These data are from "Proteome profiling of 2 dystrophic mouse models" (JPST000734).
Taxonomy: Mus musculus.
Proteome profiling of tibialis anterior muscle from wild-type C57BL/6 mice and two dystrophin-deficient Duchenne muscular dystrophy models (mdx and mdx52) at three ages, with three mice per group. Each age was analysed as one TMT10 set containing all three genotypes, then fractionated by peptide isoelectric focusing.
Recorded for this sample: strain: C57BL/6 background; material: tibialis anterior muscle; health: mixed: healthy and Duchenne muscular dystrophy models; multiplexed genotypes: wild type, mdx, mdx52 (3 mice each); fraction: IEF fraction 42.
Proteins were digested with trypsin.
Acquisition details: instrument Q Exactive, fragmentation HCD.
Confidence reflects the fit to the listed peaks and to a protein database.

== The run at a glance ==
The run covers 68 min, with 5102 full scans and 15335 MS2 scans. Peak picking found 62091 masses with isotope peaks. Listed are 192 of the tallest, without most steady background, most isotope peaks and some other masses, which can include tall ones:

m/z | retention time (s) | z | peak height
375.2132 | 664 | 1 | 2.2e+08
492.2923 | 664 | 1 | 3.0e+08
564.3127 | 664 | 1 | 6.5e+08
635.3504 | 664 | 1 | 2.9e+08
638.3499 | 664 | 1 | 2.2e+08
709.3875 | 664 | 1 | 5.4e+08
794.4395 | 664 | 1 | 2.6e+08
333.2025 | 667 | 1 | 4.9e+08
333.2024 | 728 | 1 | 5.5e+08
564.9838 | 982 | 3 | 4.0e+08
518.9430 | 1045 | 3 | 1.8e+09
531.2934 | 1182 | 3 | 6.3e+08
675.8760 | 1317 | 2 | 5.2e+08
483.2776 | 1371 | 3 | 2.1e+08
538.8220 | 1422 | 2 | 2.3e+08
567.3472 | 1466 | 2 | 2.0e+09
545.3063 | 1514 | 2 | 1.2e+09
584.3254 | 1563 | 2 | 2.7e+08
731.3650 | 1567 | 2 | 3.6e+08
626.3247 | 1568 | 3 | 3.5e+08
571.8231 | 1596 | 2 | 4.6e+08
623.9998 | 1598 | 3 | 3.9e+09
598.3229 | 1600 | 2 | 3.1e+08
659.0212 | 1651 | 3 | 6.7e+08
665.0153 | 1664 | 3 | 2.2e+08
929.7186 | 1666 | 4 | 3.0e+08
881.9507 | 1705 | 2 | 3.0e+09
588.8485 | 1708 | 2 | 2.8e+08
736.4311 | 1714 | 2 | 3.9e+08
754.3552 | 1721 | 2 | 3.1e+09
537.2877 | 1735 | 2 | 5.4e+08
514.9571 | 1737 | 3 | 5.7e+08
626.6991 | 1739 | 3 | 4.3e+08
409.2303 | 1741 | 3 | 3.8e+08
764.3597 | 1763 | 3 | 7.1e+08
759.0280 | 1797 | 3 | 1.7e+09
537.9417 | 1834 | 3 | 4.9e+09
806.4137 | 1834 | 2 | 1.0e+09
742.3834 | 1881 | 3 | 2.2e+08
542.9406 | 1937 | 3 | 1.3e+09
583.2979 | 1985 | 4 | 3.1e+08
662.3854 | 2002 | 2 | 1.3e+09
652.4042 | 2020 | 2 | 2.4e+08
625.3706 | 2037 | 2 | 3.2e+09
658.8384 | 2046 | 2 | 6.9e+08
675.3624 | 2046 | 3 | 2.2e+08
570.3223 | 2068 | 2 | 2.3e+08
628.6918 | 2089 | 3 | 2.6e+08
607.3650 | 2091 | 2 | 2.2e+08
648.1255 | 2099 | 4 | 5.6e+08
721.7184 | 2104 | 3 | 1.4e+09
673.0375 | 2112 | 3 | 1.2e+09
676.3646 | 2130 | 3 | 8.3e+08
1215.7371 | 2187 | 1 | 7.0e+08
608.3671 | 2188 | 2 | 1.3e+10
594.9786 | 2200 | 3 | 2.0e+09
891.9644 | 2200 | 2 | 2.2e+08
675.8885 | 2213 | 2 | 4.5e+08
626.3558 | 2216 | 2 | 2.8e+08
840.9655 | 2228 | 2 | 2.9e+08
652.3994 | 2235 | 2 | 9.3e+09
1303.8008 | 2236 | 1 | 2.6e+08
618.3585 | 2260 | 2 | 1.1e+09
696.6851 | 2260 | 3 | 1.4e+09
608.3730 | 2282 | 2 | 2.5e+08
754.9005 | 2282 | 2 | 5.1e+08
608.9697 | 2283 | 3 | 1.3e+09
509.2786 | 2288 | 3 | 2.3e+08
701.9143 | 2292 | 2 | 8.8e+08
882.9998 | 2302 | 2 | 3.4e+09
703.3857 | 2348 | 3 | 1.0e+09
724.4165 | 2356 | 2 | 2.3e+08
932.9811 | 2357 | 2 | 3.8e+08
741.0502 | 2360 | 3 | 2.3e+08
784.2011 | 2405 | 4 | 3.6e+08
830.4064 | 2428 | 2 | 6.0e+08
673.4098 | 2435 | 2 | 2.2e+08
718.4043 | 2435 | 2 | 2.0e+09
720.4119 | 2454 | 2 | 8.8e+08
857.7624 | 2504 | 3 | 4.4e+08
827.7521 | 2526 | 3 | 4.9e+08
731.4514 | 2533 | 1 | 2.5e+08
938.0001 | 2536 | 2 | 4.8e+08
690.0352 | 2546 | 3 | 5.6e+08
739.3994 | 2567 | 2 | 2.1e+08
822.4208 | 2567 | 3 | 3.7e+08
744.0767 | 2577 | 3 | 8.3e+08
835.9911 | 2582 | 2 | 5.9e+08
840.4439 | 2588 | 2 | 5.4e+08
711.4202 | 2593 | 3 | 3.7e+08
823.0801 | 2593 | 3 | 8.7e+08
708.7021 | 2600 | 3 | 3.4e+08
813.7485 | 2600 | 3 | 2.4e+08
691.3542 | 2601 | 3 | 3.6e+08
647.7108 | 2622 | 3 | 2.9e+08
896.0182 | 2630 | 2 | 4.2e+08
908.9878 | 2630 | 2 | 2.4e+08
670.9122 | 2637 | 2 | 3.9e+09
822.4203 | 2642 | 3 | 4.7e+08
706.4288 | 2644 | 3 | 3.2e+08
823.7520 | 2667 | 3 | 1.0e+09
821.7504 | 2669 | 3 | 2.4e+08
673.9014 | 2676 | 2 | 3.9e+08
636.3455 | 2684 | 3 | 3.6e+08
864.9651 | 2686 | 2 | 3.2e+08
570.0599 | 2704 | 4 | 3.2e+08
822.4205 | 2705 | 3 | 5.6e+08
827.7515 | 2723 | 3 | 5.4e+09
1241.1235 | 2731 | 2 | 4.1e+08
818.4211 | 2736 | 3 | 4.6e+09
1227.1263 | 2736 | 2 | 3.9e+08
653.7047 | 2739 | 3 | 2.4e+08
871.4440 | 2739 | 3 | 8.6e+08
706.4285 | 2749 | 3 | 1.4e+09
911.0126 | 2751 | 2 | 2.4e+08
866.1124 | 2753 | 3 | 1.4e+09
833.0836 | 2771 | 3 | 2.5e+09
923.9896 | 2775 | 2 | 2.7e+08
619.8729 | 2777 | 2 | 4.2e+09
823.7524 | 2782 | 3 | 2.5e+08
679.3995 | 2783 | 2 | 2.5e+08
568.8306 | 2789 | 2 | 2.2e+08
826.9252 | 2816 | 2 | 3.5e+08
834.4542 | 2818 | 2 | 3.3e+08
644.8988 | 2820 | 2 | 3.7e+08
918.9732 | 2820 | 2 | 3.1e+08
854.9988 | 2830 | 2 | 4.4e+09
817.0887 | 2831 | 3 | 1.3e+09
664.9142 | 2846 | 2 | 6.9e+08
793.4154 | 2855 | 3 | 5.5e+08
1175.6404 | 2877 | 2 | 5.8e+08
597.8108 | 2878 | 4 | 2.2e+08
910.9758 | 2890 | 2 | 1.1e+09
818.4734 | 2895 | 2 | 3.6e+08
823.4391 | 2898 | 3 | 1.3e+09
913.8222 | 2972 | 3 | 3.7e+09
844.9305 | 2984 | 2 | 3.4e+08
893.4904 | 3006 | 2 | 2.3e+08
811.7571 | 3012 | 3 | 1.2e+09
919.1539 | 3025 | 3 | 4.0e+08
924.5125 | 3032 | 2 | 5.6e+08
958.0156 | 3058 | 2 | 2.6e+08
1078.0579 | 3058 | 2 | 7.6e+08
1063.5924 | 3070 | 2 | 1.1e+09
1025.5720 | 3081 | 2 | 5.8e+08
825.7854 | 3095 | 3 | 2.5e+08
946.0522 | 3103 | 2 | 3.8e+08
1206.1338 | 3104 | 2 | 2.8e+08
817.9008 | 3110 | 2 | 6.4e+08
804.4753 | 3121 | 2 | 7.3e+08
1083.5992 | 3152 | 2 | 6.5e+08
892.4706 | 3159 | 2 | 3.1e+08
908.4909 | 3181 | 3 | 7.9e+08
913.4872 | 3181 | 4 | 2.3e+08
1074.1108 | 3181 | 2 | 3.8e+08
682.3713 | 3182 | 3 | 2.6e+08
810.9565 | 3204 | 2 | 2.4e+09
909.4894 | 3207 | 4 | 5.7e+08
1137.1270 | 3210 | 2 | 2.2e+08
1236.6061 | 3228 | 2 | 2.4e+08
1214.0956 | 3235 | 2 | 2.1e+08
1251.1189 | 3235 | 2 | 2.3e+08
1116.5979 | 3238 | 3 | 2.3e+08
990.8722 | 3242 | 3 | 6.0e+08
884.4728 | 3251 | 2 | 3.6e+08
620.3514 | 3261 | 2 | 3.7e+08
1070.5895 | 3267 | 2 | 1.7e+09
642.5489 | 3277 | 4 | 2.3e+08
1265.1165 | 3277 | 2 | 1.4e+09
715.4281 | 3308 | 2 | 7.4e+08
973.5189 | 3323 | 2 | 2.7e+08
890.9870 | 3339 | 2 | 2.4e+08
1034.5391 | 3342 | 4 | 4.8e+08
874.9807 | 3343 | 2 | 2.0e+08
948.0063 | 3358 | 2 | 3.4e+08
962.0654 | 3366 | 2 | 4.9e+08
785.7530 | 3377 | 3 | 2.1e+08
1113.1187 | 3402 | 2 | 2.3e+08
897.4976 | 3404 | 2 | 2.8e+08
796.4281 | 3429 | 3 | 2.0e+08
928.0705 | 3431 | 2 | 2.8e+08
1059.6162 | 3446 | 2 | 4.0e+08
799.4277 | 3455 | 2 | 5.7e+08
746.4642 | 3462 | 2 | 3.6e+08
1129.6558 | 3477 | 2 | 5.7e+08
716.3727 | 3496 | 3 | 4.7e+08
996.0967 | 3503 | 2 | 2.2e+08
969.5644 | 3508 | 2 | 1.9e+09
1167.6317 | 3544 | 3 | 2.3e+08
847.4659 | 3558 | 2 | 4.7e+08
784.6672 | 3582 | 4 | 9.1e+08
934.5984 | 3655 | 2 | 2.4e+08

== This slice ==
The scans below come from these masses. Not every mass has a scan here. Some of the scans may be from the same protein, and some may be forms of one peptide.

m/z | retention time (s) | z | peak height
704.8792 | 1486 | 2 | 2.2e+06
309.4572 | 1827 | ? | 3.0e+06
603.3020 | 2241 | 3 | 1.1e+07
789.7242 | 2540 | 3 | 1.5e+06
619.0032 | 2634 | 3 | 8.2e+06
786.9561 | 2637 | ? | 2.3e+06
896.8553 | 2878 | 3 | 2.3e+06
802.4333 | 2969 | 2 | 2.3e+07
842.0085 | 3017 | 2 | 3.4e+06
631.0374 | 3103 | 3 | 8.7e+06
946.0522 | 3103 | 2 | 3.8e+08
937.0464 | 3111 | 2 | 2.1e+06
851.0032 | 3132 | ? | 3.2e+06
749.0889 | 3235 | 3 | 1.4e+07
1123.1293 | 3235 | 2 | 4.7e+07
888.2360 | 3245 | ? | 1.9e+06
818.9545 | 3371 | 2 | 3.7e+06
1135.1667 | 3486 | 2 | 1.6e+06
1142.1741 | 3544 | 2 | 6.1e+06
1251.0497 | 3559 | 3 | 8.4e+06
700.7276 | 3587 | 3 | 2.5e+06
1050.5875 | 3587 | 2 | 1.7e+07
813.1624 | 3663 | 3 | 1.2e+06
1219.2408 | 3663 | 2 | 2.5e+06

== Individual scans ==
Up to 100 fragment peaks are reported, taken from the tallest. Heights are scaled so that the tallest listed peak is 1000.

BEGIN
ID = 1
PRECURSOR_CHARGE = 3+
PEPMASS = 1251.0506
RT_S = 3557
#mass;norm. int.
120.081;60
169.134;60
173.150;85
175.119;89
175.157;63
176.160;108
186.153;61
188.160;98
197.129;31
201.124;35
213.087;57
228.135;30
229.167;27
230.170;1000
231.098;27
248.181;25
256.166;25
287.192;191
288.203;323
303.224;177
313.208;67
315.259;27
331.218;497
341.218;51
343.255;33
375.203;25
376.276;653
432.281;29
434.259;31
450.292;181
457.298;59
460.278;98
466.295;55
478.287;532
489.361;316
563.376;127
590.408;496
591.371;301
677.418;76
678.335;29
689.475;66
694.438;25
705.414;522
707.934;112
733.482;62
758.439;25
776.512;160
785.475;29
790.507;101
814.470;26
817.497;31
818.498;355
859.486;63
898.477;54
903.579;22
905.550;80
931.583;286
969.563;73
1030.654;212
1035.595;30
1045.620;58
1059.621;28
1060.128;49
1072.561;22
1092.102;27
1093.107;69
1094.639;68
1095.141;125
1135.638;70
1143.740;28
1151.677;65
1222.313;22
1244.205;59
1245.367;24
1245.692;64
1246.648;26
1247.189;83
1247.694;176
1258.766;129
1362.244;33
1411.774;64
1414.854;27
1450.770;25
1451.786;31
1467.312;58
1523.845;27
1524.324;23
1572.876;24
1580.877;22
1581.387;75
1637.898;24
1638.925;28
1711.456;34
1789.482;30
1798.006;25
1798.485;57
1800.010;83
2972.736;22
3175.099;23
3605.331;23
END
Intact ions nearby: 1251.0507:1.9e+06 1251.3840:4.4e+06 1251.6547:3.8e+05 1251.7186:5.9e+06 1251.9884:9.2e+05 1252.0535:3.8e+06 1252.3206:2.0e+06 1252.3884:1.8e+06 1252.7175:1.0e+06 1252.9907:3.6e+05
Suggested sequence: (+229.16)-TFINIIVLDRPGPPTGPVAISDITEESVTLK(+229.16), 0.99
Marked peaks:
- tag ion, 230.170
- y1, 376.276
- b2, 478.287
- b4, 705.414
- b1, 331.218
- y3, 590.408
- b5, 818.498
- y2, 489.361
- b3, 591.371
- b6, 931.583
- b7, 1030.654
- y3-NH3++, 287.192
- a2, 450.292
- a1, 303.224
- y22++ M+1, 1247.694
- y5, 776.512
- b9, 1258.766
- a3, 563.376
- b19++ M+1, 1095.141
- b10++, 707.934
- a5, 790.507
- b2-H2O, 460.278
- y22++, 1247.189
- y6, 905.550
- a4, 677.418
- b28++, 1581.387
- y8, 1135.638
- b19++, 1094.639
- y4, 689.475
- precursor-NH3+++ M+1, 1245.692
- immonium F, 120.081
- internal PV-CO, 169.134
- y26++, 1467.312
- internal TE-H2O, 213.087
- internal INI, 341.218
- internal IS, 201.124
- internal PV, 197.129
- internal IN, 228.135
- b8, 1143.740
- internal TE, 231.098
- b10, 1414.854
- y19++, 1092.102
- y11, 1450.770
- internal FIN, 375.203
- precursor-NH3+++, 1245.367
- b28-NH3++, 1572.876
- y28++, 1580.877

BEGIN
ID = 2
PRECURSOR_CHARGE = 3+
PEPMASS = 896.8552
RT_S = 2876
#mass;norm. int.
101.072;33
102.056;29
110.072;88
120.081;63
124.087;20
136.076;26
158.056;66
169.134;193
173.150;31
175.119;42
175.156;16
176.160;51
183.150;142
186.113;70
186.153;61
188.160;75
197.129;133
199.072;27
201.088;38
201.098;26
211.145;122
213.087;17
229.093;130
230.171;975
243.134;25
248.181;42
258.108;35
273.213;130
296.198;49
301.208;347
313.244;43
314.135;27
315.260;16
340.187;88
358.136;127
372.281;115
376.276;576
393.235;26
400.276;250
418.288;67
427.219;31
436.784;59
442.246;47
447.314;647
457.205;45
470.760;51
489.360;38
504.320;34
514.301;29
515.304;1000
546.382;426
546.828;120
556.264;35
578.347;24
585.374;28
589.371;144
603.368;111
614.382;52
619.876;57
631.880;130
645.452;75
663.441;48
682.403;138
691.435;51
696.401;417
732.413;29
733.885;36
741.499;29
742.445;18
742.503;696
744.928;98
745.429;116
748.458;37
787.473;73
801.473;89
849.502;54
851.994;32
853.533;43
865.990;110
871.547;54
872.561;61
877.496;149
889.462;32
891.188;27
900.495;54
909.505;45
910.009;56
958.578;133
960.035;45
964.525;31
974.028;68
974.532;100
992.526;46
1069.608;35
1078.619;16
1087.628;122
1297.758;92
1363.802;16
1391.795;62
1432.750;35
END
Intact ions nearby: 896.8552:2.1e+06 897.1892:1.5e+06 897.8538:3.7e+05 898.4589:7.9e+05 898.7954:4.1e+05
Suggested sequence: (+229.16)-AVN(+0.98)K(+229.16)YGIGEPLESEPVVAK(+229.16), 0.99
Marked peaks:
- b3, 515.304
- tag ion, 230.171
- y5, 742.503
- y2, 447.314
- y1, 376.276
- y3, 546.382
- b9++, 696.401
- b1, 301.208
- b2, 400.276
- internal PV-CO, 169.134
- internal PL-CO, 183.150
- internal PV, 197.129
- y7, 958.578
- a1, 273.213
- b8++, 631.880
- y8, 1087.628
- internal PL, 211.145
- b6++, 546.828
- b10++ M+1, 745.429
- a2, 372.281
- b7++, 603.368
- b12++, 865.990
- b14++ M+1, 974.532
- b10++, 744.928
- y10, 1297.758
- b11++, 801.473
- internal EPL, 340.187
- y4, 645.452
- b14++, 974.028
- b9, 1391.795
- b4, 872.561
- b4++, 436.784
- b13++ M+1, 910.009
- y6, 871.547
- b13-H2O++, 900.495
- internal K(+229.16)YGI, 691.435
- internal PVV, 296.198
- b13++, 909.505
- y6-H2O, 853.533
- internal PLESE, 556.264
- y8-H2O, 1069.608
- internal PLES, 427.219
- immonium E, 102.056
- internal SEP, 314.135
- immonium Y, 136.076
- internal LE, 243.134
- internal K(+229.16)YG, 578.347
- y16-H2O++, 1078.619
- a9, 1363.802

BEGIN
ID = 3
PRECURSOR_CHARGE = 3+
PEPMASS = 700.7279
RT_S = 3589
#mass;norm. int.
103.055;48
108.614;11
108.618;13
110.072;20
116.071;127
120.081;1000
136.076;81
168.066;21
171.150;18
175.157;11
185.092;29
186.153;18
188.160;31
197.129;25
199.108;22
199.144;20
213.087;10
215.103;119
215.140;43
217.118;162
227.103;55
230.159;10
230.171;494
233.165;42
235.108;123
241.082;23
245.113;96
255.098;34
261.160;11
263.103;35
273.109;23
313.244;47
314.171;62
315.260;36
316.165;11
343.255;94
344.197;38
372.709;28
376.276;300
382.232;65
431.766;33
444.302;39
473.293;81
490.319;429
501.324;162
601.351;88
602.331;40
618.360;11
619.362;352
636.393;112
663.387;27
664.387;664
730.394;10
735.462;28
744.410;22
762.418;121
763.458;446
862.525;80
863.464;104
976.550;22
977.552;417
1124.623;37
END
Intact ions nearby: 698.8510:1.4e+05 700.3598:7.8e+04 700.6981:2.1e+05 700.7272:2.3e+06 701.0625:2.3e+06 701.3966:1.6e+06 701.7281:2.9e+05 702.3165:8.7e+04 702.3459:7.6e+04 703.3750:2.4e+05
Suggested sequence: (+229.16)-ITGYVVDFLTE(+14.02)ENK(+229.16), 0.90
Marked peaks:
- immonium F, 120.081
- b4, 664.387
- tag ion, 230.171
- b5, 763.458
- y2, 490.319
- b7, 977.552
- y3, 619.362
- y1, 376.276
- internal TE(+14.02)-CO, 217.118
- b3, 501.324
- internal DF-CO, 235.108
- y4, 762.418
- internal VD, 215.103
- a4, 636.393
- y5, 863.464
- internal TE(+14.02), 245.113
- b1, 343.255
- y3-H2O, 601.351
- y2-NH3, 473.293
- immonium Y, 136.076
- b6, 862.525
- internal VVD, 314.171
- internal TE(+14.02)-H2O, 227.103
- internal LT, 215.140
- internal FL-CO, 233.165
- y3-NH3, 602.331
- b2, 444.302
- b8, 1124.623
- a1, 315.260
- internal DF, 263.103
- internal E(+14.02)E-H2O, 255.098
- a5, 735.462
- y4-H2O++, 372.709
- internal LT-H2O, 197.129
- internal E(+14.02)E, 273.109
- y6, 976.550
- y4-H2O, 744.410
- internal VV, 199.144
- internal VV-CO, 171.150
- internal FL, 261.160

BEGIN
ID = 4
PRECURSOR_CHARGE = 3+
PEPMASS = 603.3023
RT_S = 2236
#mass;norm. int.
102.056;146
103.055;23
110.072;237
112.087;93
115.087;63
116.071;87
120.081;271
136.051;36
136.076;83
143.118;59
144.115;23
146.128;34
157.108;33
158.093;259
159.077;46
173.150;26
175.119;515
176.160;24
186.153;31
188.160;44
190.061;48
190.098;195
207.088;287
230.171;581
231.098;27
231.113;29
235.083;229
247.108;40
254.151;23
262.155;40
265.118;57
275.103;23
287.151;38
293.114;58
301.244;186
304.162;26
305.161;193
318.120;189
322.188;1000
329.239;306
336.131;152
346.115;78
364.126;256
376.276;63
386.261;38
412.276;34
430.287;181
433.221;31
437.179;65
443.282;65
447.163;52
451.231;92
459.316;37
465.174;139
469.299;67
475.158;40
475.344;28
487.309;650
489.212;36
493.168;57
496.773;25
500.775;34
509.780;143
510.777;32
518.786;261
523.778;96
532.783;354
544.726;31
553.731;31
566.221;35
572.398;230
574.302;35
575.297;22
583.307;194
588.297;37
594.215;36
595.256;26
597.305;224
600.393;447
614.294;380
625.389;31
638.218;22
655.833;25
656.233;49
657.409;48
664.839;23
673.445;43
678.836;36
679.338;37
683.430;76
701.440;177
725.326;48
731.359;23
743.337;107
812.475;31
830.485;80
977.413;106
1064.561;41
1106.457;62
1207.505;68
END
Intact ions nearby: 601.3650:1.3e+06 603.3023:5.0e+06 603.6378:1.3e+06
Suggested sequence: (+229.16)-VTGLTEGC(+57.02)EYFFR, 0.99
Marked peaks:
- y2, 322.188
- b3, 487.309
- tag ion, 230.171
- y1, 175.119
- b4, 600.393
- b1, 329.239
- immonium F, 120.081
- y1-NH3, 158.093
- a4, 572.398
- y2-NH3, 305.161
- a1, 301.244
- b2, 430.287
- b5, 701.440
- immonium E, 102.056
- immonium R-NH3, 112.087
- immonium Y, 136.076
- b6, 830.485
- b5-H2O, 683.430
- b3-H2O, 469.299
- internal EY, 293.114
- internal EY-CO, 265.118
- internal TG, 159.077
- a5, 673.445
- a3, 459.316
- b2-H2O, 412.276
- y1-H2O, 157.108
- b6-H2O, 812.475
- internal TE, 231.098
- internal EY-H2O, 275.103

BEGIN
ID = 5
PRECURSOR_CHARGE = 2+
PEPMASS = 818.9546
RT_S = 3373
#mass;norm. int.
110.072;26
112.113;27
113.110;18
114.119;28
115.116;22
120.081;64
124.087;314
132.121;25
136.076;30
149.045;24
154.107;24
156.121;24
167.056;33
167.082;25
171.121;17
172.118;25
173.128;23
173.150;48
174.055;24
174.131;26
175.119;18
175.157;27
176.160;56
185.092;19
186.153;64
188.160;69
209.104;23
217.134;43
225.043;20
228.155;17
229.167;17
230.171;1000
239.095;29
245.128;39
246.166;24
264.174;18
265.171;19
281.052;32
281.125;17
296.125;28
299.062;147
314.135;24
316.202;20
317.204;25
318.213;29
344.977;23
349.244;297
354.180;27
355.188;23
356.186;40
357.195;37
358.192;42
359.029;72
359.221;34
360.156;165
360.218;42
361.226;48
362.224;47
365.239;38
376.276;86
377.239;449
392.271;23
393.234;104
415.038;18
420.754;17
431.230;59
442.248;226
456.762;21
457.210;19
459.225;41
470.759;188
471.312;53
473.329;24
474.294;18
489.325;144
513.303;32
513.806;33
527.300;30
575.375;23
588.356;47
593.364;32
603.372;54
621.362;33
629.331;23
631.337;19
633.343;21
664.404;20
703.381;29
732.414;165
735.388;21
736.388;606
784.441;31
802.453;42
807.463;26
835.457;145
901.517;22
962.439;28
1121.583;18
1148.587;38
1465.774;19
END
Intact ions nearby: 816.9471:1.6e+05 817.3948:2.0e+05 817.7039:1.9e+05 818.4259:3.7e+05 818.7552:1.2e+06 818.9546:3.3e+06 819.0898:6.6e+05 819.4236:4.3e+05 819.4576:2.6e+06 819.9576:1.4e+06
Suggested sequence: (+229.16)-FPFDVPSEP(+15.99)K(+229.16), 0.90
Marked peaks:
- tag ion, 230.171
- b4, 736.388
- b1, 377.239
- a1, 349.244
- internal PFD, 360.156
- b5, 835.457
- y2, 489.325
- y1, 376.276
- immonium F, 120.081
- y2-H2O, 471.312
- y5, 802.453
- internal PFDV, 459.225
- b8, 1148.587
- b3, 621.362
- a3, 593.364
- y5-H2O, 784.441
- internal PSE-H2O, 296.125
- a5, 807.463
- internal PSE, 314.135
- y6, 901.517
- b2, 474.294

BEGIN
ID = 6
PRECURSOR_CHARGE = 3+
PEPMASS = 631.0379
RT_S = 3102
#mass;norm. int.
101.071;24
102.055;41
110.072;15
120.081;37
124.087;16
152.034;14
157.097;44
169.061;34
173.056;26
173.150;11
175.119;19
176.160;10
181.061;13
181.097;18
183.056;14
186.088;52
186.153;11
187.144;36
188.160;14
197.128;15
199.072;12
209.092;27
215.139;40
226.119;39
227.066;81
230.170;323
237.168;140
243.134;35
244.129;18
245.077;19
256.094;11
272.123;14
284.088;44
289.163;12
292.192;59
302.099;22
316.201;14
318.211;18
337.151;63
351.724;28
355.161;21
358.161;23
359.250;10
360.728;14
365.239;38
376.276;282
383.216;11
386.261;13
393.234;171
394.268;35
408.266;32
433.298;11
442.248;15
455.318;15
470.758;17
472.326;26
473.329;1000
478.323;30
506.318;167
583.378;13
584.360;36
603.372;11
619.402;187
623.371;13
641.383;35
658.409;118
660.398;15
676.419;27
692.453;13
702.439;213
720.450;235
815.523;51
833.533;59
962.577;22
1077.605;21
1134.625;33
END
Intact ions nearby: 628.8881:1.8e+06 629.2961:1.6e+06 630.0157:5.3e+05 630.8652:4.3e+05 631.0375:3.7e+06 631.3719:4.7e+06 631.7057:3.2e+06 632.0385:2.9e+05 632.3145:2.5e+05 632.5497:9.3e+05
Suggested sequence: (+229.16)-YILTIEN(+0.98)GVGQPK(+229.16), 0.99
Marked peaks:
- y2, 473.329
- tag ion, 230.170
- y1, 376.276
- b4, 720.450
- b4-H2O, 702.439
- b3, 619.402
- b1, 393.234
- b2, 506.318
- y2++, 237.168
- y4, 658.409
- internal EN(+0.98)-H2O, 227.066
- b5, 833.533
- internal GQ, 186.088
- b5-H2O, 815.523
- internal GV, 157.097
- internal EN(+0.98)G-H2O, 284.088
- immonium E, 102.055
- internal LT, 215.139
- internal QP, 226.119
- a1, 365.239
- y3-NH3, 584.360
- internal LT-CO, 187.144
- y4-NH3, 641.383
- internal IE, 243.134
- b8, 1134.625
- a2, 478.323
- internal N(+0.98)G, 173.056
- immonium Q, 101.071
- internal IEN(+0.98), 358.161
- b6, 962.577
- internal EN(+0.98)G, 302.099
- b7, 1077.605
- internal EN(+0.98), 245.077
- internal LT-H2O, 197.128
- y2-H2O, 455.318
- internal N(+0.98)GV, 272.123
- a4, 692.453
- y3-H2O, 583.378
- y1-NH3, 359.250

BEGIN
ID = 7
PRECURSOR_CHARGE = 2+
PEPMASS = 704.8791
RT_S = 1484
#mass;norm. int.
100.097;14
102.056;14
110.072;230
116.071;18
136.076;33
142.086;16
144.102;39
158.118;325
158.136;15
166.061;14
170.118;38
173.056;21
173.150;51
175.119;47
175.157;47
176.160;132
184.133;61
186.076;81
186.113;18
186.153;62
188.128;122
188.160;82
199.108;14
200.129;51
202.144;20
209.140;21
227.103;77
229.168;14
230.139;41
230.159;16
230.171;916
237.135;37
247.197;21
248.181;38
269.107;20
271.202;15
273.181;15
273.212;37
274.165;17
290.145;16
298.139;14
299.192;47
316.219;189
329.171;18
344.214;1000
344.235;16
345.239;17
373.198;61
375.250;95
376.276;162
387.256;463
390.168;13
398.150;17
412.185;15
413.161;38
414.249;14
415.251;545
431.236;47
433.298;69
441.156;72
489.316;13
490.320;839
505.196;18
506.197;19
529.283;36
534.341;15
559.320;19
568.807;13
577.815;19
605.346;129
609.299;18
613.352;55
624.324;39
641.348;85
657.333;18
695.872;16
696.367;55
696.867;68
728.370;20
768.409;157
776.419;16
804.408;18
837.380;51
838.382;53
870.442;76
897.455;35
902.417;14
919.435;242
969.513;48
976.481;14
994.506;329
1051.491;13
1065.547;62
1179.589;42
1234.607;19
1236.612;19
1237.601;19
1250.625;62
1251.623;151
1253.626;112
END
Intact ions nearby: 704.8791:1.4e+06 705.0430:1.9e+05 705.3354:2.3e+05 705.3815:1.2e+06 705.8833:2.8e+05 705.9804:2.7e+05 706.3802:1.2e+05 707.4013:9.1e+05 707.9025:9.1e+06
Suggested sequence: (+229.16)-NAPEYDGGK(+229.16), 0.99
Marked peaks:
- b1, 344.214
- tag ion, 230.171
- y3, 490.320
- b2, 415.251
- a2, 387.256
- y7, 994.506
- b6, 919.435
- a1, 316.219
- y1, 376.276
- y5, 768.409
- y4, 605.346
- b4, 641.348
- internal PE, 227.103
- y2, 433.298
- precursor-NH3++ M+1, 696.867
- y8, 1065.547
- a4, 613.352
- precursor-NH3++, 696.367
- b4-NH3, 624.324
- y6, 897.455
- immonium Y, 136.076
- internal DG, 173.056
- b5, 804.408
- internal PEYD, 505.196
- a5, 776.419
- precursor-H2O++, 695.872
- immonium E, 102.056
- internal PE-CO, 199.108
- b6-NH3, 902.417
- internal APE, 298.139
- internal PEY, 390.168

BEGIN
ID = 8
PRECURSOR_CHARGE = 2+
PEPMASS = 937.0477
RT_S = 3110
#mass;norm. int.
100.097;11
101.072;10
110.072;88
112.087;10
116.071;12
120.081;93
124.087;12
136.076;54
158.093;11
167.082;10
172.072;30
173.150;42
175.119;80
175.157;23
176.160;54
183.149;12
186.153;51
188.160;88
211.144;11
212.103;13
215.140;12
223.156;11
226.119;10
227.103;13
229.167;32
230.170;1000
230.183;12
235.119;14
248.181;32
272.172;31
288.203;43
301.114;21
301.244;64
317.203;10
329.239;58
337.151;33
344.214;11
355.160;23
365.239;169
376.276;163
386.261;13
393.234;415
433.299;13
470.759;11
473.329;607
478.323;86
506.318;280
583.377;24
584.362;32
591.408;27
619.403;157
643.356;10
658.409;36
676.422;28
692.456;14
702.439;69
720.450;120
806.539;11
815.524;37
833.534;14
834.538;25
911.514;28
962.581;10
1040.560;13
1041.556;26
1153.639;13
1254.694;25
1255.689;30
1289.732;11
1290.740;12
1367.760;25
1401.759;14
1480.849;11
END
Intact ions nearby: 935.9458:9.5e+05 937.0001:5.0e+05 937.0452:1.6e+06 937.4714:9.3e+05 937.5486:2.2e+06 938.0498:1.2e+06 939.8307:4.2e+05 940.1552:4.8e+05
Relative to scan 6, this peptide measures about 18.01 Da lighter. Recurring here: that scan's b2, b3, b4, b5, b6, y1, y2 and y4.
Suggested sequence: (+229.16)-YILTIEN(-17.03)GVGQPK(+229.16), 0.70
Marked peaks:
- tag ion, 230.170
- y2, 473.329
- b1, 393.234
- b2, 506.318
- a1, 365.239
- y1, 376.276
- b3, 619.403
- b4, 720.450
- a2, 478.323
- b4-H2O, 702.439
- immonium Y, 136.076
- b5-H2O, 815.524
- y4, 658.409
- y3-NH3, 584.362
- b10-NH3, 1255.689
- y7, 911.514
- a3, 591.408
- y10, 1254.694
- y3-H2O, 583.377
- a4, 692.456
- b5, 833.534
- y8, 1040.560
- y9, 1153.639
- internal LT, 215.140
- y12, 1480.849
- immonium Q, 101.072
- b6, 962.581
- internal QP, 226.119

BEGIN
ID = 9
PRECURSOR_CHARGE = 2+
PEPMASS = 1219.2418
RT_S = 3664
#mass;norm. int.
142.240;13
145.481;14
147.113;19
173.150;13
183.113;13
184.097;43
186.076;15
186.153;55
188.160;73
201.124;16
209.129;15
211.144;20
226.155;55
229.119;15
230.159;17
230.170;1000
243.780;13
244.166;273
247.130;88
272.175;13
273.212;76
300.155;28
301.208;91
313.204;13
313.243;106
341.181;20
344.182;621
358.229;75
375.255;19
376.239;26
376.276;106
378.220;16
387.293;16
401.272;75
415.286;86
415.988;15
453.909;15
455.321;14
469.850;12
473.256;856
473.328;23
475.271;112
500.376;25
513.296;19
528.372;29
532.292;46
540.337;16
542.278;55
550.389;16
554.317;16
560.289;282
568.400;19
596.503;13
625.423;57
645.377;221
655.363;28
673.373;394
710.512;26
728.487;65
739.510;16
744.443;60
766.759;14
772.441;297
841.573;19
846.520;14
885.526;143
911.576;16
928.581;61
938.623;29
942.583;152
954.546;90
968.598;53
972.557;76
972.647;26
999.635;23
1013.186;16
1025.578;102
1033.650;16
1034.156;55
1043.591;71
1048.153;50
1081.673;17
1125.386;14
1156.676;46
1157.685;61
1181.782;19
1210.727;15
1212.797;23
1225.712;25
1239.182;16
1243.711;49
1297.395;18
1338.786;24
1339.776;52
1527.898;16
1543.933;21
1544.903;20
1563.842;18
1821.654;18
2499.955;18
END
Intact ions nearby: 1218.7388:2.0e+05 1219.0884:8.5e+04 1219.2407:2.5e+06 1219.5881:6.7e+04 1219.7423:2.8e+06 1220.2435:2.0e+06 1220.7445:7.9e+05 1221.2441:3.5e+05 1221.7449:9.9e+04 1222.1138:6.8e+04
Suggested sequence: (+229.16)-AGDSIVLSAISILGK(+100.02)PLPK(+229.16), 0.90
Marked peaks:
- tag ion, 230.170
- b3, 473.256
- b5, 673.373
- b6, 772.441
- b4, 560.289
- a5, 645.377
- b7, 885.526
- y1, 376.276
- b9-H2O, 1025.578
- b1, 301.208
- b8-H2O, 954.546
- b8, 972.557
- a1, 273.212
- b2, 358.229
- b9, 1043.591
- b10 M+1, 1157.685
- a6, 744.443
- b4-H2O, 542.278
- y6, 968.598
- b11, 1243.711
- a4, 532.292
- b10, 1156.676
- b5-H2O, 655.363
- b12-H2O, 1338.786
- y2, 473.328
- internal PL, 211.144
- y3-H2O, 568.400
- y7, 1081.673
- y5, 911.576
- internal SI, 201.124
- precursor-NH3++, 1210.727
- y2-H2O, 455.321
- internal SI-H2O, 183.113

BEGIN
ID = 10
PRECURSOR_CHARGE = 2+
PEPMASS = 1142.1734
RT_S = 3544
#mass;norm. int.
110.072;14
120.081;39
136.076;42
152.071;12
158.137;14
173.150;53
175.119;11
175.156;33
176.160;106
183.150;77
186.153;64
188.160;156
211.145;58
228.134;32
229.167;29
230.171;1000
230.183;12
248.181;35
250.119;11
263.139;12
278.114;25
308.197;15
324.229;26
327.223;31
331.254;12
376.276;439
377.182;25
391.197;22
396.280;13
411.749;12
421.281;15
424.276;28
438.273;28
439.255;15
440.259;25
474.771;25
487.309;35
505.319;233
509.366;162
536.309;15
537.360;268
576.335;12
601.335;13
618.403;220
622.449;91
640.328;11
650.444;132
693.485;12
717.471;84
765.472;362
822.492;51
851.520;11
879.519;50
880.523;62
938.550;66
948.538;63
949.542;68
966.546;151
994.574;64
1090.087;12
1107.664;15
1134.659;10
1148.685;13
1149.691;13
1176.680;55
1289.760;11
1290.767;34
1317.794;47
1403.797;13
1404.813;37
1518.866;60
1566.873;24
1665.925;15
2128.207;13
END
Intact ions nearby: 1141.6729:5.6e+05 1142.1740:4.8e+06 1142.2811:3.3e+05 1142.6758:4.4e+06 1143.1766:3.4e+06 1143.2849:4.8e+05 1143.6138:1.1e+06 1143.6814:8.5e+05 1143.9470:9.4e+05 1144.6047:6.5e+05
Suggested sequence: (+229.16)-PPLIDGGSPIINYVIEK(+229.16), 0.99
Marked peaks:
- tag ion, 230.171
- y1, 376.276
- b5, 765.472
- b3, 537.360
- y2, 505.319
- y3, 618.403
- a3, 509.366
- b8, 966.546
- b4, 650.444
- a4, 622.449
- y4, 717.471
- internal PL-CO, 183.150
- b8-H2O M+1, 949.542
- a8, 938.550
- y6, 994.574
- b8-H2O, 948.538
- y5, 880.523
- y12, 1518.866
- internal PL, 211.145
- b10, 1176.680
- b6, 822.492
- b7, 879.519
- y9, 1317.794
- immonium Y, 136.076
- y10, 1404.813
- y2-H2O, 487.309
- internal IN, 228.134
- b1, 327.223
- b2, 424.276
- internal PIIN, 438.273
- internal PLI, 324.229
- internal NYV, 377.182
- internal NY, 278.114
- b13, 1566.873
- internal INY, 391.197
- internal PLID, 439.255
- b14, 1665.925
- y7, 1107.664
- a2, 396.280
- b12, 1403.797
- a10 M+1, 1149.691
- internal PIINY, 601.335
- a10, 1148.685
- internal YV, 263.139
- b11, 1289.760
- internal NY-CO, 250.119
- a7, 851.520

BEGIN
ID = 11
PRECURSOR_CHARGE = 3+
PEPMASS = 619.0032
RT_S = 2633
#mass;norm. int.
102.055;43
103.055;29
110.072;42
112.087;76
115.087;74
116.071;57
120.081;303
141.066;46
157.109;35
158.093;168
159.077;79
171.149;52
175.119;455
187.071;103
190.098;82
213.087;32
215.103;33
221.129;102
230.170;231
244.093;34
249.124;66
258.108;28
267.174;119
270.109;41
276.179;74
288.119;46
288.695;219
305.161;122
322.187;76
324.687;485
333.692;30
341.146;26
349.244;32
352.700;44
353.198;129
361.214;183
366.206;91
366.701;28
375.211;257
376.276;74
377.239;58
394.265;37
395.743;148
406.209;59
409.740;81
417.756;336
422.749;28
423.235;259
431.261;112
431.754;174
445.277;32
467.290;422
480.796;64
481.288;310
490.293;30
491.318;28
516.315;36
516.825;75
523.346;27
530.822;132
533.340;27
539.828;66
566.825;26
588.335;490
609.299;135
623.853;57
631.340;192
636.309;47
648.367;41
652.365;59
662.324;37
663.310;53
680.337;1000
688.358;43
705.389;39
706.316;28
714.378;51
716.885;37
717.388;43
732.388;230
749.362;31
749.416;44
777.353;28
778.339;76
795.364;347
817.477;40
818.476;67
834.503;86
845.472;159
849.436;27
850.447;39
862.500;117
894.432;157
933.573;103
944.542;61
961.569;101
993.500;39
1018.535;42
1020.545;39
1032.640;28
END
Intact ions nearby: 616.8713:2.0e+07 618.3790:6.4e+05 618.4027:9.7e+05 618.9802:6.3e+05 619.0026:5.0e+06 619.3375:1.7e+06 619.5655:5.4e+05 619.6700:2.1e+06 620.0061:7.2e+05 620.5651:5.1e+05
Suggested sequence: (+229.16)-FRDTIVVN(+0.98)AGETFR, 0.99
Marked peaks:
- y6, 680.337
- b8++, 588.335
- b3++, 324.687
- y1, 175.119
- y7, 795.364
- b6++, 481.288
- immonium F, 120.081
- y3, 423.235
- b4++, 375.211
- tag ion, 230.170
- b4-NH3, 732.388
- b3-NH3, 631.340
- b5++, 431.754
- y1-NH3, 158.093
- b5-NH3, 845.472
- y8, 894.432
- y5, 609.299
- b7++, 530.822
- y2-NH3, 305.161
- b2++, 267.174
- b5, 862.500
- a6, 933.573
- internal N(+0.98)A, 187.071
- internal TF-CO, 221.129
- b6, 961.569
- b4-H2O++, 366.206
- a5, 834.503
- internal N(+0.98)A-CO, 159.077
- immonium R-NH3, 112.087
- y7-NH3, 778.339
- y2, 322.187
- internal TF, 249.124
- b6-NH3, 944.542
- y3-NH3, 406.209
- b10++, 652.365
- b1, 377.239
- b9++, 623.853
- y6-NH3, 663.310
- internal GET, 288.119
- b4, 749.416
- immonium E, 102.055
- b11++ M+1, 717.388
- b3, 648.367
- internal GET-H2O, 270.109
- y9, 993.500
- y6-H2O, 662.324
- b11++, 716.885
- b2-NH3, 516.315
- y1-H2O, 157.109
- internal N(+0.98)AG, 244.093
- internal VN(+0.98), 215.103
- a1, 349.244
- y7-H2O, 777.353
- b5-H2O++, 422.749
- internal AGE, 258.108
- b4-NH3++, 366.701
- b2, 533.340

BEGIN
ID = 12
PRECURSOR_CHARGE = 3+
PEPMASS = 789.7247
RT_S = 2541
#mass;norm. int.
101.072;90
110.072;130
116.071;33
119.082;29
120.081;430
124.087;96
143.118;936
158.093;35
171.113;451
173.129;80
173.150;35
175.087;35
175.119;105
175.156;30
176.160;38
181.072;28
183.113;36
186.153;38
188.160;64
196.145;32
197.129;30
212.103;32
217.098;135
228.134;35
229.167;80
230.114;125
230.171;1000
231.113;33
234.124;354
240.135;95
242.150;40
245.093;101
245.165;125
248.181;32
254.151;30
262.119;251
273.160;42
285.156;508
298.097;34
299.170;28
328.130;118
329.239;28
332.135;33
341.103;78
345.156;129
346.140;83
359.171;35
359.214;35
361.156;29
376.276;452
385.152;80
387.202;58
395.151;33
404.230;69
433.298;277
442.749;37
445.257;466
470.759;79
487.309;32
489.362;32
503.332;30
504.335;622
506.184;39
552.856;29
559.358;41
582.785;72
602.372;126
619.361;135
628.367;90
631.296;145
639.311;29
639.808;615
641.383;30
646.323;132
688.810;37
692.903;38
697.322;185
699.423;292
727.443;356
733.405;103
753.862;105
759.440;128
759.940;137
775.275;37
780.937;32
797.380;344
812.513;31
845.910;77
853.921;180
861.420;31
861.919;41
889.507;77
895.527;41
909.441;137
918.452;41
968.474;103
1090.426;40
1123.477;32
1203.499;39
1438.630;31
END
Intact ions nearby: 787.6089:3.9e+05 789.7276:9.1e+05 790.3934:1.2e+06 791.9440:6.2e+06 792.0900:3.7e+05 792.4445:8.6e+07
Suggested sequence: GINFTQLSIDNC(+57.02)DRNDAGK(+229.16), 0.99
Marked peaks:
- tag ion, 230.171
- a2, 143.118
- y3, 504.335
- y9++, 639.808
- b3, 285.156
- y6++, 445.257
- y1, 376.276
- b2, 171.113
- immonium F, 120.081
- internal NF-CO, 234.124
- y12++, 797.380
- y2, 433.298
- internal NF, 262.119
- y10++, 697.322
- y13++, 853.921
- y9-NH3++, 631.296
- y14-NH3++, 909.441
- y4, 619.361
- internal TQ, 230.114
- y11++, 753.862
- y5, 733.405
- y15++, 968.474
- immonium Q, 101.072
- y6, 889.507
- y8++, 582.785
- internal QL, 242.150
- y10-NH3++, 688.810
- internal IN, 228.134
- y3-NH3, 487.309
- internal TQ-H2O, 212.103

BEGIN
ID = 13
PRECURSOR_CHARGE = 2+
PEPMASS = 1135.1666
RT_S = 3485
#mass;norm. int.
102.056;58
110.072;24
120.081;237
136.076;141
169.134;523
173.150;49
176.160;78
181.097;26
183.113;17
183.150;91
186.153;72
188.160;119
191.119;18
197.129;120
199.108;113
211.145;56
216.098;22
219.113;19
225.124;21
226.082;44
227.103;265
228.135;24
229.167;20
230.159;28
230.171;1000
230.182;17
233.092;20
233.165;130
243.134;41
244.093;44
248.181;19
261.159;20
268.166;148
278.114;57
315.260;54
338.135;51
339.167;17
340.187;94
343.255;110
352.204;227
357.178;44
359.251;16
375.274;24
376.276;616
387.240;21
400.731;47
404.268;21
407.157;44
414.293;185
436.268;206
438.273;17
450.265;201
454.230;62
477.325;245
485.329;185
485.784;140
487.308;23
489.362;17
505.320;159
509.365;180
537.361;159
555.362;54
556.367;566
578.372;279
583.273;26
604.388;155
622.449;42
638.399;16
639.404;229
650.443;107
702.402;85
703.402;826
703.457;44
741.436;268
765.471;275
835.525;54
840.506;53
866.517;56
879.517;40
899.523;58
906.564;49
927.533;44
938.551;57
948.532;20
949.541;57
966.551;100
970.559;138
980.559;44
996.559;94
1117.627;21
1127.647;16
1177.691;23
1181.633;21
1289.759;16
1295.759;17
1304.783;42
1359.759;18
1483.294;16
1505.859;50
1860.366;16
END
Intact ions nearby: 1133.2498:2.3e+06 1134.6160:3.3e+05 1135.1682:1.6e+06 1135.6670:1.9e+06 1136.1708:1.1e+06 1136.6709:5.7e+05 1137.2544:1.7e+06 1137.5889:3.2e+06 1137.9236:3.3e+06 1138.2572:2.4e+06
Suggested sequence: (+229.16)-PPIIDGGSPIINYVVEK(+229.16), 0.99
Marked peaks:
- tag ion, 230.171
- y1, 376.276
- b5, 765.471
- a3, 509.365
- b3, 537.361
- y2, 505.320
- y3, 604.388
- immonium Y, 136.076
- b4, 650.443
- b8, 966.551
- immonium E, 102.056
- a8, 938.551
- y5, 866.517
- y4, 703.457
- y6, 980.559
- a4, 622.449
- b7, 879.517
- y2-H2O, 487.308
- b8-H2O, 948.532
- y1-NH3, 359.251
- b11, 1289.759

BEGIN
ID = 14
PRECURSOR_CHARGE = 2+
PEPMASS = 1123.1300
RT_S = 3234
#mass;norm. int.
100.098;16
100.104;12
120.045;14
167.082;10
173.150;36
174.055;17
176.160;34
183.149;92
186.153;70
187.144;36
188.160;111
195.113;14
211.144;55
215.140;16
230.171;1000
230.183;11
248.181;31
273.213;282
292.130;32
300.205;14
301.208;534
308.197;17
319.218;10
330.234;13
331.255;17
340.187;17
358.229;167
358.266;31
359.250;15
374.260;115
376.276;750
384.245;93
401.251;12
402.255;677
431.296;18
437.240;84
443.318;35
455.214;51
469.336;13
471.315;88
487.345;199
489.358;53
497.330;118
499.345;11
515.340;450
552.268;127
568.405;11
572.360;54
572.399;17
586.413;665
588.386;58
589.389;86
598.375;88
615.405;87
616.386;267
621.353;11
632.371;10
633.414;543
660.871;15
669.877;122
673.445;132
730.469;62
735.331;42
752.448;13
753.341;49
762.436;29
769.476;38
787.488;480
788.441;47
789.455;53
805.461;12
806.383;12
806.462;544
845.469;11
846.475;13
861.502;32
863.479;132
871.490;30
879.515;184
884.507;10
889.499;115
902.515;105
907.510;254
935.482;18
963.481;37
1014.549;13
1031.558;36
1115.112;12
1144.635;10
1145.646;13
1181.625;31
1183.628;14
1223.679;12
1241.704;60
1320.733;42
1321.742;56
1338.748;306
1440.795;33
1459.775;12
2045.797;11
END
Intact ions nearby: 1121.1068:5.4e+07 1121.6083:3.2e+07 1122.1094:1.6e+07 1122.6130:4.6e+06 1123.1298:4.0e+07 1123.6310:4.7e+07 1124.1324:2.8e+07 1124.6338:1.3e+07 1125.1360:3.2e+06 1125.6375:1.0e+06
Suggested sequence: (+229.16)-ATLTW(+3.99)TPPLEDGGSPIK(+229.16), 0.90
Marked peaks:
- tag ion, 230.171
- y1, 376.276
- b2, 402.255
- y3, 586.413
- b5, 806.462
- b1, 301.208
- y6, 787.488
- b3, 515.340
- y11, 1338.748
- a1, 273.213
- b4, 616.386
- b6, 907.510
- a3, 487.345
- a6, 879.515
- y4, 673.445
- internal PPLED, 552.268
- y11++, 669.877
- b3-H2O, 497.330
- b6-H2O, 889.499
- a2, 374.260
- y7, 902.515
- b2-H2O, 384.245
- internal PL-CO, 183.149
- b4-H2O, 598.375
- internal PPLE, 437.240
- y5, 730.469
- y10, 1241.704
- y11-H2O M+1, 1321.742
- internal PL, 211.144
- y2, 489.358
- internal PLED, 455.214
- y11-H2O, 1320.733
- y6-H2O, 769.476
- y8, 1031.558
- internal TL-CO, 187.144
- internal TW(+3.99), 292.130
- y1-H2O, 358.266
- internal PPL, 308.197
- internal PLE, 340.187
- internal TL, 215.140
- y1-NH3, 359.250
- y11-H2O++, 660.871
- internal PP, 195.113
- y9 M+1, 1145.646
- y10-H2O, 1223.679
- y10++, 621.353
- y3-H2O, 568.405
- y7-H2O, 884.507
- y9, 1144.635

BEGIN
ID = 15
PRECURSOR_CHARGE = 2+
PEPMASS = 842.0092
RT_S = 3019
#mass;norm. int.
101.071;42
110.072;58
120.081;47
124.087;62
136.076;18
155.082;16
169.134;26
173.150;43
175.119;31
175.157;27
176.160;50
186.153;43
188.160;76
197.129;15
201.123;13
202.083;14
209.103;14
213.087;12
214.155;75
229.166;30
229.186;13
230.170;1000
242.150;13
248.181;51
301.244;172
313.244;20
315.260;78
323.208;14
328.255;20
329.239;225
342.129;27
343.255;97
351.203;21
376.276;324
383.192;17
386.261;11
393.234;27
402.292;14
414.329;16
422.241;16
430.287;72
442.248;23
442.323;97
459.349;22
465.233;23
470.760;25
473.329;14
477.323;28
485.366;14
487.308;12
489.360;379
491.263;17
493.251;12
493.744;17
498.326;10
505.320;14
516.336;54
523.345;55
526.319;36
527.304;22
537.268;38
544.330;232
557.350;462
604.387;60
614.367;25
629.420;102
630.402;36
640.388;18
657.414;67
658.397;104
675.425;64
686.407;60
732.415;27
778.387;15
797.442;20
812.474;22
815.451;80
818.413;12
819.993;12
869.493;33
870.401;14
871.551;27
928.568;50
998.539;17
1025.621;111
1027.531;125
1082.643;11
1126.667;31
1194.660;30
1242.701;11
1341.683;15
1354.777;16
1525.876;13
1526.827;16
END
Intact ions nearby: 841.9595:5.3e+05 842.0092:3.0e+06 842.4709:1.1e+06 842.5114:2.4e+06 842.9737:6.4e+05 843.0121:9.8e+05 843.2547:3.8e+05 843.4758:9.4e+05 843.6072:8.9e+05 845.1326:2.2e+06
Suggested sequence: (+229.16)-VLDTPGPVADLK(+229.16), 0.99
Marked peaks:
- tag ion, 230.170
- b3, 557.350
- y2, 489.360
- y1, 376.276
- b1, 329.239
- a1, 301.244
- y8, 1025.621
- b4, 658.397
- b2, 442.323
- y4-H2O, 657.414
- y4, 675.425
- y3, 604.387
- y7, 928.568
- internal PGPVAD, 537.268
- a4, 630.402
- y9, 1126.667
- b10, 1194.660
- y6, 871.551
- b6, 812.474
- internal PGPV, 351.203
- b4-H2O, 640.388
- internal PVAD, 383.192
- y11, 1354.777
- a2, 414.329
- internal PGPVA, 422.241

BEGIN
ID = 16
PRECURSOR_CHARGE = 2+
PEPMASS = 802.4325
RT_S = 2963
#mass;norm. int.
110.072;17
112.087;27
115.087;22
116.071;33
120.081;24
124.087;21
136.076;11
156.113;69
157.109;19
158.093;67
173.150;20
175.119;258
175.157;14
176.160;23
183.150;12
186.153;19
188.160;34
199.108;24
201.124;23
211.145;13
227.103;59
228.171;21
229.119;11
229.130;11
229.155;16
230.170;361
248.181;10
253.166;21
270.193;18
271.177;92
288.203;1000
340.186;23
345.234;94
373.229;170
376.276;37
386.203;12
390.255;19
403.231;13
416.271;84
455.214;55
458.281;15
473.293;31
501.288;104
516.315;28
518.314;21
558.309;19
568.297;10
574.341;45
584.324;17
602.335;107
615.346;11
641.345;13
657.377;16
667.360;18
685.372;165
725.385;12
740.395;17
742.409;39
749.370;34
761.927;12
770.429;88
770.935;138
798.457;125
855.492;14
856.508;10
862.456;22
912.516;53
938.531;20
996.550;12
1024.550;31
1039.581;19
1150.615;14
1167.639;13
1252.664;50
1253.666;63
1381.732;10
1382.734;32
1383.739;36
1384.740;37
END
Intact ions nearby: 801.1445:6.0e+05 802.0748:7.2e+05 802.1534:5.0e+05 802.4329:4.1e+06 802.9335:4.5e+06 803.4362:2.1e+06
Suggested sequence: (+229.16)-E(+14.02)QTM(+15.99)LPELDLR, 0.90
Marked peaks:
- y2, 288.203
- tag ion, 230.170
- y1, 175.119
- b1, 373.229
- b4-CH4SO, 685.372
- precursor-CH4SO++ M+1, 770.935
- b5-CH4SO, 798.457
- b3, 602.335
- b2, 501.288
- a1, 345.234
- y2-NH3, 271.177
- precursor-CH4SO++, 770.429
- y1-NH3, 158.093
- b9-CH4SO M+1, 1253.666
- internal PE, 227.103
- internal PELD, 455.214
- b9-CH4SO, 1252.664
- a3, 574.341
- y6, 742.409
- b4, 749.370
- a2, 473.293
- b7-CH4SO, 1024.550
- y4, 516.315
- immonium R-NH3, 112.087
- internal PE-CO, 199.108
- internal LD-CO, 201.124
- internal LPE, 340.186
- b5, 862.456
- y8-CH4SO, 938.531
- y9-CH4SO, 1039.581
- y1-H2O, 157.109
- y2-H2O, 270.193
- b3-H2O, 584.324
- y7, 855.492
- y10-CH4SO, 1167.639
- internal LP, 211.145
- y3, 403.231
- y3-NH3, 386.203
- y6-NH3, 725.385
- internal LP-CO, 183.150
- internal LD, 229.119
- internal PELDL, 568.297

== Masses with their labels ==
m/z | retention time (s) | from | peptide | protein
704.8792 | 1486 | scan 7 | (+229.16)-NAPEYDGGK(+229.16) | Ttn
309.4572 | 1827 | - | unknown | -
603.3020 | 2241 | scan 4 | (+229.16)-VTGLTEGC(+57.02)EYFFR | Ttn
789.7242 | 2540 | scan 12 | GINFTQLSIDNC(+57.02)DRNDAGK(+229.16) | Ttn
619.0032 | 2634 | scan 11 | (+229.16)-FRDTIVVN(+0.98)AGETFR | Ttn
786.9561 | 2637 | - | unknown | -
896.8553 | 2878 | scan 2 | (+229.16)-AVN(+0.98)K(+229.16)YGIGEPLESEPVVAK(+229.16) | Ttn
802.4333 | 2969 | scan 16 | (+229.16)-E(+14.02)QTM(+15.99)LPELDLR | Ttn
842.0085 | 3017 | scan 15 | (+229.16)-VLDTPGPVADLK(+229.16) | Ttn
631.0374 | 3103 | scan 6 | (+229.16)-YILTIEN(+0.98)GVGQPK(+229.16) | Ttn
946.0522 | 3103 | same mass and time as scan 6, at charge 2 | (+229.16)-YILTIEN(+0.98)GVGQPK(+229.16) | Ttn
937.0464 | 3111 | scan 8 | (+229.16)-YILTIEN(-17.03)GVGQPK(+229.16) (uncertain) | Ttn, if the peptide is right
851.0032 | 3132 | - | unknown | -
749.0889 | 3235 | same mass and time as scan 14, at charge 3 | (+229.16)-ATLTW(+3.99)TPPLEDGGSPIK(+229.16) | Ttn
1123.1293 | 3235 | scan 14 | (+229.16)-ATLTW(+3.99)TPPLEDGGSPIK(+229.16) | Ttn
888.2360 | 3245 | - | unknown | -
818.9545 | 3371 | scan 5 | (+229.16)-FPFDVPSEP(+15.99)K(+229.16) | Ttn
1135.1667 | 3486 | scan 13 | (+229.16)-PPIIDGGSPIINYVVEK(+229.16) | Ttn
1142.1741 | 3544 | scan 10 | (+229.16)-PPLIDGGSPIINYVIEK(+229.16) | Ttn
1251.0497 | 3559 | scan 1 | (+229.16)-TFINIIVLDRPGPPTGPVAISDITEESVTLK(+229.16) | Ttn
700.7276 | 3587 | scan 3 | (+229.16)-ITGYVVDFLTE(+14.02)ENK(+229.16) | Ttn
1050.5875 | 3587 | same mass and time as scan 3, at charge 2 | (+229.16)-ITGYVVDFLTE(+14.02)ENK(+229.16) | Ttn
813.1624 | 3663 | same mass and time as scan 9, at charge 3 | (+229.16)-AGDSIVLSAISILGK(+100.02)PLPK(+229.16) | Ttn
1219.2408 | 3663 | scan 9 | (+229.16)-AGDSIVLSAISILGK(+100.02)PLPK(+229.16) | Ttn

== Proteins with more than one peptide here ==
- Scans 1, 2, 3, 4, 5, 6, 7, 9, 10, 11, 12, 13, 14, 15 and 16: 15 peptides of Titin (Ttn, A2ASS6). These scans cover residues 20206-20214, 20484-20495, 20876-20885, 21598-21614, 21704-21717, 22181-22199, 22278-22294, 22717-22729, 22847-22857, 25420-25433, 25863-25881, 28349-28379, 28831-28849, 29131-29143 and 29177-29193 of its 35213 residues. Scan 8 may belong here too.